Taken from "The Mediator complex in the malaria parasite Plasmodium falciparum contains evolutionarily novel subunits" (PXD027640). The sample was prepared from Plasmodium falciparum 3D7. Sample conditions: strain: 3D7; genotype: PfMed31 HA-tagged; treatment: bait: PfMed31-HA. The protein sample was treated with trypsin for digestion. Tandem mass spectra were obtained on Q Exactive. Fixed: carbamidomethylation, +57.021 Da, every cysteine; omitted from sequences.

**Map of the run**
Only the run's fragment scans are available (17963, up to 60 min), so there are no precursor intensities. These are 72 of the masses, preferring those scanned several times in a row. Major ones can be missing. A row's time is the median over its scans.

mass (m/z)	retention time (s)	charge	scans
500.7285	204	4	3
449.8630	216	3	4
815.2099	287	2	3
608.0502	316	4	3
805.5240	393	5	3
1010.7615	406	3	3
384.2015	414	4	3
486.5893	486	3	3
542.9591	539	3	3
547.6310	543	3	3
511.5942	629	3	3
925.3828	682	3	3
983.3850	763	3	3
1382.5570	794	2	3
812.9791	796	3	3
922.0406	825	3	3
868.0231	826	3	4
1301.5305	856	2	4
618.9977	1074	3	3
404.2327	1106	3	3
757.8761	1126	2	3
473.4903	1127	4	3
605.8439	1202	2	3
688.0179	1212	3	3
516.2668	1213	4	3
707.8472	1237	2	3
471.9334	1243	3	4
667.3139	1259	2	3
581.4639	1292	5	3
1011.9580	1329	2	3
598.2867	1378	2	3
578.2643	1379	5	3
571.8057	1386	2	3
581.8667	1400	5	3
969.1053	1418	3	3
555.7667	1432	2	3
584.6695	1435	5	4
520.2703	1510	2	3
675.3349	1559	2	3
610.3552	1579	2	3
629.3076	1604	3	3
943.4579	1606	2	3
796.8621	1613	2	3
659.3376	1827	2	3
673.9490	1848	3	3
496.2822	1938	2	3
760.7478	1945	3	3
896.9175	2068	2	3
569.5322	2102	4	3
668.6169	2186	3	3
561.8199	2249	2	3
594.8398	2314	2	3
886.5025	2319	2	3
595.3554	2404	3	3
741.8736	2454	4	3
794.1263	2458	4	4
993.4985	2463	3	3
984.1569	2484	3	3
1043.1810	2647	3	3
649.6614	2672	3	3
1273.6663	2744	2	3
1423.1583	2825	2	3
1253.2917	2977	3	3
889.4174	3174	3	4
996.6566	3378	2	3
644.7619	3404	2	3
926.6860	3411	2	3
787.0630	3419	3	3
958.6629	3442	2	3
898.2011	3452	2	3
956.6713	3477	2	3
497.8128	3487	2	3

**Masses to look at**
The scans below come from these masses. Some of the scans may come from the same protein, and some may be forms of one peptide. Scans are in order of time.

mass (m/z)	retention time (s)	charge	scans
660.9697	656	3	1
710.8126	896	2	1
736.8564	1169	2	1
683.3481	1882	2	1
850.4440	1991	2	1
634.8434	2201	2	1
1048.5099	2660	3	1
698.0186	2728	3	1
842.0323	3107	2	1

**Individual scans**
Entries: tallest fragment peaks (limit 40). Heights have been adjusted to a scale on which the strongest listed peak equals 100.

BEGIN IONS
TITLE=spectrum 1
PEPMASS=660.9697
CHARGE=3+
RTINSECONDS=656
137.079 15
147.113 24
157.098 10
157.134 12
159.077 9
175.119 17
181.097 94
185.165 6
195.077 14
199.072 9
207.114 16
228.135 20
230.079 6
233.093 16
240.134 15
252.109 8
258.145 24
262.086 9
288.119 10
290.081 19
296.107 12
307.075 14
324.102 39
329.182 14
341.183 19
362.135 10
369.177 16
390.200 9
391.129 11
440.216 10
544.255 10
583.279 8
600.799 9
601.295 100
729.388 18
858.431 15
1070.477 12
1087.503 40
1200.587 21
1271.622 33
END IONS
ID: YCETGVAINDEKPNNEK (prob. 0.99)
Protein: Helicase SKI2W, putative (PF3D7_0909900, Q8I353)
Assigned peaks:
147.113: y1
157.098: internal GV
159.077: internal TG
228.135: internal IN
230.079: internal ND
258.145: y2-H2O
262.086: internal CE-CO
288.119: internal ETG
290.081: internal CE
296.107: a2
324.102: b2
329.182: internal TGVA
390.200: y3
391.129: internal CET
544.255: y9^2
583.279: y5-H2O
600.799: y10^2
601.295: y5
729.388: y6
858.431: y7
1070.477: y9-NH3
1087.503: y9
1200.587: y10
1271.622: y11

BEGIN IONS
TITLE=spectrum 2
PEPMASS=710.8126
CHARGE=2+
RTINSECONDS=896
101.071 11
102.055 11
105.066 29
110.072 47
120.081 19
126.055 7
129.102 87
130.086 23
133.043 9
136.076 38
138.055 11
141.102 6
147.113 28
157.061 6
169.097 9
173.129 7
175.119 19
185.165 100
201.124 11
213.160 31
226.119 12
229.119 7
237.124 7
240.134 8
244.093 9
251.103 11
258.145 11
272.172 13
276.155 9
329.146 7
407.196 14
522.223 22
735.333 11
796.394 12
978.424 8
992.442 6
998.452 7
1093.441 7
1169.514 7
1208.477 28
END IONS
ID: VLDDNENVDMEK (prob. 0.90)
Protein: Helicase SKI2W, putative (PF3D7_0909900, Q8I353)
Assigned peaks:
102.055: immonium E
129.102: y1-H2O
130.086: y1-NH3
147.113: y1
185.165: a2
201.124: internal LD-CO
213.160: b2
229.119: internal LD
244.093: internal NE
258.145: y2-H2O
276.155: y2
329.146: internal NVD
407.196: y3
522.223: y4
735.333: y6
978.424: y8
1093.441: y9
1208.477: y10

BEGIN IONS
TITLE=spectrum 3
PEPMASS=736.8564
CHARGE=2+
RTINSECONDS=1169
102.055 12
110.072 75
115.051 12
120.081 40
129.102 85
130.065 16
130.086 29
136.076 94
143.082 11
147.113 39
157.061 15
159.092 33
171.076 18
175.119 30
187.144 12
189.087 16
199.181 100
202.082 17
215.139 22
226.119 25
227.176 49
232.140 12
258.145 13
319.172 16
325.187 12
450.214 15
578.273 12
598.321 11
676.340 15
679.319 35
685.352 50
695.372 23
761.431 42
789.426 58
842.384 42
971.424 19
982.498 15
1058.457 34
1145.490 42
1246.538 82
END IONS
ID: ILTSSEYTQMSGR (prob. 0.99)
Protein: Helicase SKI2W, putative (PF3D7_0909900, Q8I353)
Assigned peaks:
102.055: immonium E
136.076: immonium Y
171.076: internal TS-H2O
175.119: y1
187.144: internal LT-CO
189.087: internal TS
199.181: a2
215.139: internal LT
227.176: b2
232.140: y2
319.172: y3
450.214: y4
578.273: y5
679.319: y6
842.384: y7
971.424: y8
1058.457: y9
1145.490: y10
1246.538: y11

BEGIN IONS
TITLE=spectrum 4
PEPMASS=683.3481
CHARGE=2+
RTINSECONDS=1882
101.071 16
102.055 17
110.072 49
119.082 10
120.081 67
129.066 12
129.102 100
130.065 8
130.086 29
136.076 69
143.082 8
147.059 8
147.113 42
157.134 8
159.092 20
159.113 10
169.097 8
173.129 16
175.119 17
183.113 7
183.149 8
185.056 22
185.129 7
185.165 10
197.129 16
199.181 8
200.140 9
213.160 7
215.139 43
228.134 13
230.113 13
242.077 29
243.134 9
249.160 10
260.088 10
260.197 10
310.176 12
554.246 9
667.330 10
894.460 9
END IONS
ID: EITQNLIDEYK (prob. 0.99)
Protein: Tubulin gamma chain (PF3D7_0803700, Q8IAN7)
Assigned peaks:
101.071: immonium Q
102.055: a1
129.102: y1-H2O
130.086: y1-NH3
136.076: immonium Y
147.113: y1
215.139: a2
243.134: b2
310.176: y2
554.246: y4
667.330: y5
894.460: y7

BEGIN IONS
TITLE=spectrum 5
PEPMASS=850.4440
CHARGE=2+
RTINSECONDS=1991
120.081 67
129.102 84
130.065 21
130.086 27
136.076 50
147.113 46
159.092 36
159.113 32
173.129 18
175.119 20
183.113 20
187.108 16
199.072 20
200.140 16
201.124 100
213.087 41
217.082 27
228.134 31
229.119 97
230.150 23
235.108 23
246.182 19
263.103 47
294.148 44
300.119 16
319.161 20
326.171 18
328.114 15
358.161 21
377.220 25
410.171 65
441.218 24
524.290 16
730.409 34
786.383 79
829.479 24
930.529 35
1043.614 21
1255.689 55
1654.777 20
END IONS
ID: VEESPDLTVNLQEVK (prob. 0.99)
Protein: Helicase SKI2W, putative (PF3D7_0909900, Q8I353)
Assigned peaks:
129.102: y1-H2O
130.086: y1-NH3
147.113: y1
201.124: a2
229.119: b2
246.182: y2
300.119: internal SPD
326.171: internal PDL
358.161: b3
730.409: y6
829.479: y7
930.529: y8
1043.614: y9
1255.689: y11

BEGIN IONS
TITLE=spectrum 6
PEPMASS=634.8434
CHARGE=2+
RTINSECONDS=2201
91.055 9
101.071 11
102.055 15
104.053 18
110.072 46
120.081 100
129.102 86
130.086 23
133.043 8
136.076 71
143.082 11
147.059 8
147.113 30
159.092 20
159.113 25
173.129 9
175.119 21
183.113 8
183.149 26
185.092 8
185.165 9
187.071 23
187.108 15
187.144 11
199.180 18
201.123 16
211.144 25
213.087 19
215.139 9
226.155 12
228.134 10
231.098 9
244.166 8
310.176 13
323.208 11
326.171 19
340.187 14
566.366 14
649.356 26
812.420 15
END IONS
ID: ETILYPLEYK (prob. 0.99)
Protein: Putative cell division cycle ATPase (PF07_0047, P46468)
Assigned peaks:
102.055: a1
129.102: y1-H2O
130.086: y1-NH3
136.076: immonium Y
147.113: y1
213.087: b2-H2O
231.098: b2
310.176: y2
326.171: b3-H2O
340.187: internal PLE
649.356: y5
812.420: y6

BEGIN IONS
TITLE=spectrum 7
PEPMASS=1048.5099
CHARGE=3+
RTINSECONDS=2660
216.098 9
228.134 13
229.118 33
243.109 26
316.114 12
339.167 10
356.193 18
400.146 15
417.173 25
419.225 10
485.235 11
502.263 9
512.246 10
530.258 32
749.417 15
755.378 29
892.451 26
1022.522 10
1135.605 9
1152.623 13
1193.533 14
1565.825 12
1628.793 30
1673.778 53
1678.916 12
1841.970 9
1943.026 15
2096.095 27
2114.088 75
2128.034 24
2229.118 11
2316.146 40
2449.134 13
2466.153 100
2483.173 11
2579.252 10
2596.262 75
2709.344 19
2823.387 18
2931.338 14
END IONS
ID: no reliable match

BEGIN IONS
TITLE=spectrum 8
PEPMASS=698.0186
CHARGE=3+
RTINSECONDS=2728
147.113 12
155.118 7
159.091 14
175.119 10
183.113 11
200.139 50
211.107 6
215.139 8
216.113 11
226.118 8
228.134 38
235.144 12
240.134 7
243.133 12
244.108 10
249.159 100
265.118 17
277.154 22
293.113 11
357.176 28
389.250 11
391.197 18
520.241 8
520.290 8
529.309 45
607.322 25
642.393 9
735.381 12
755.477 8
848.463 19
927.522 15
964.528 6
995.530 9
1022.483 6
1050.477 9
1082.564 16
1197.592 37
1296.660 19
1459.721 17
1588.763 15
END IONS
ID: YINIEYVDSFLQSMNKK (prob. 0.99)
Protein: Nucleolar complex protein 2, putative (PF3D7_1340300, Q8IDT3)
Assigned peaks:
147.113: y1
200.139: internal IN-CO
215.139: internal IE-CO
228.134: internal IN
243.133: internal IE
249.159: a2
265.118: internal EY-CO
277.154: b2
293.113: internal EY
357.176: internal NIE
389.250: y3
391.197: b3
520.241: internal NIEY
520.290: y4
607.322: y5
735.381: y6
848.463: y7
995.530: y8
1082.564: y9
1197.592: y10
1296.660: y11
1459.721: y12
1588.763: y13

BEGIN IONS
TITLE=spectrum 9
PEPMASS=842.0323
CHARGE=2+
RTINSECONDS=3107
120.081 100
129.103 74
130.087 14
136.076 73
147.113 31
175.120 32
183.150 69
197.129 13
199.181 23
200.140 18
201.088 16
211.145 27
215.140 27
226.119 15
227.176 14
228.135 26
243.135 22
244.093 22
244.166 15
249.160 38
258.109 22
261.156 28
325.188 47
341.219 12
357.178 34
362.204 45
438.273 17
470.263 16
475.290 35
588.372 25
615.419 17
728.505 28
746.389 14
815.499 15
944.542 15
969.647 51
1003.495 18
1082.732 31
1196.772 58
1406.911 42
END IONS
ID: YIPINLQLITLLIR (prob. 0.99)
Protein: Nucleolar complex protein 2, putative (PF3D7_1340300, Q8IDT3)
Assigned peaks:
136.076: immonium Y
175.120: y1
249.160: a2
325.188: internal PIN
341.219: internal INL
438.273: internal IPIN
615.419: y5
728.505: y6
969.647: y8
1082.732: y9
1196.772: y10
1406.911: y12

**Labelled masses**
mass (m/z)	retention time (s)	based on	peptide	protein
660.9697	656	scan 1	YCETGVAINDEKPNNEK	Helicase SKI2W, putative (Q8I353)
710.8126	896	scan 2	VLDDNENVDMEK	Helicase SKI2W, putative (Q8I353)
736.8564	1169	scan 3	ILTSSEYTQMSGR	Helicase SKI2W, putative (Q8I353)
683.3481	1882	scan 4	EITQNLIDEYK	Tubulin gamma chain (Q8IAN7)
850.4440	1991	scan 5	VEESPDLTVNLQEVK	Helicase SKI2W, putative (Q8I353)
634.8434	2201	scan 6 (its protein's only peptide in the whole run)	ETILYPLEYK	PF07_0047 (rests on one peptide)
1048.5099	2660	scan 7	unassigned	-
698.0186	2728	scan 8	YINIEYVDSFLQSMNKK	Nucleolar complex protein 2, putative (Q8IDT3)
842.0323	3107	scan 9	YIPINLQLITLLIR	Nucleolar complex protein 2, putative (Q8IDT3)

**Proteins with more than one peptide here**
- Scans 1, 2, 3 and 5: 4 peptides of Helicase SKI2W, putative (PF3D7_0909900, Q8I353). These scans cover residues 127-143, 206-217, 740-752 and 1248-1262 of its 1373 residues.
- Scans 8 and 9: 2 peptides of Nucleolar complex protein 2, putative (PF3D7_1340300, Q8IDT3). These scans cover residues 164-180 and 662-675 of its 955 residues.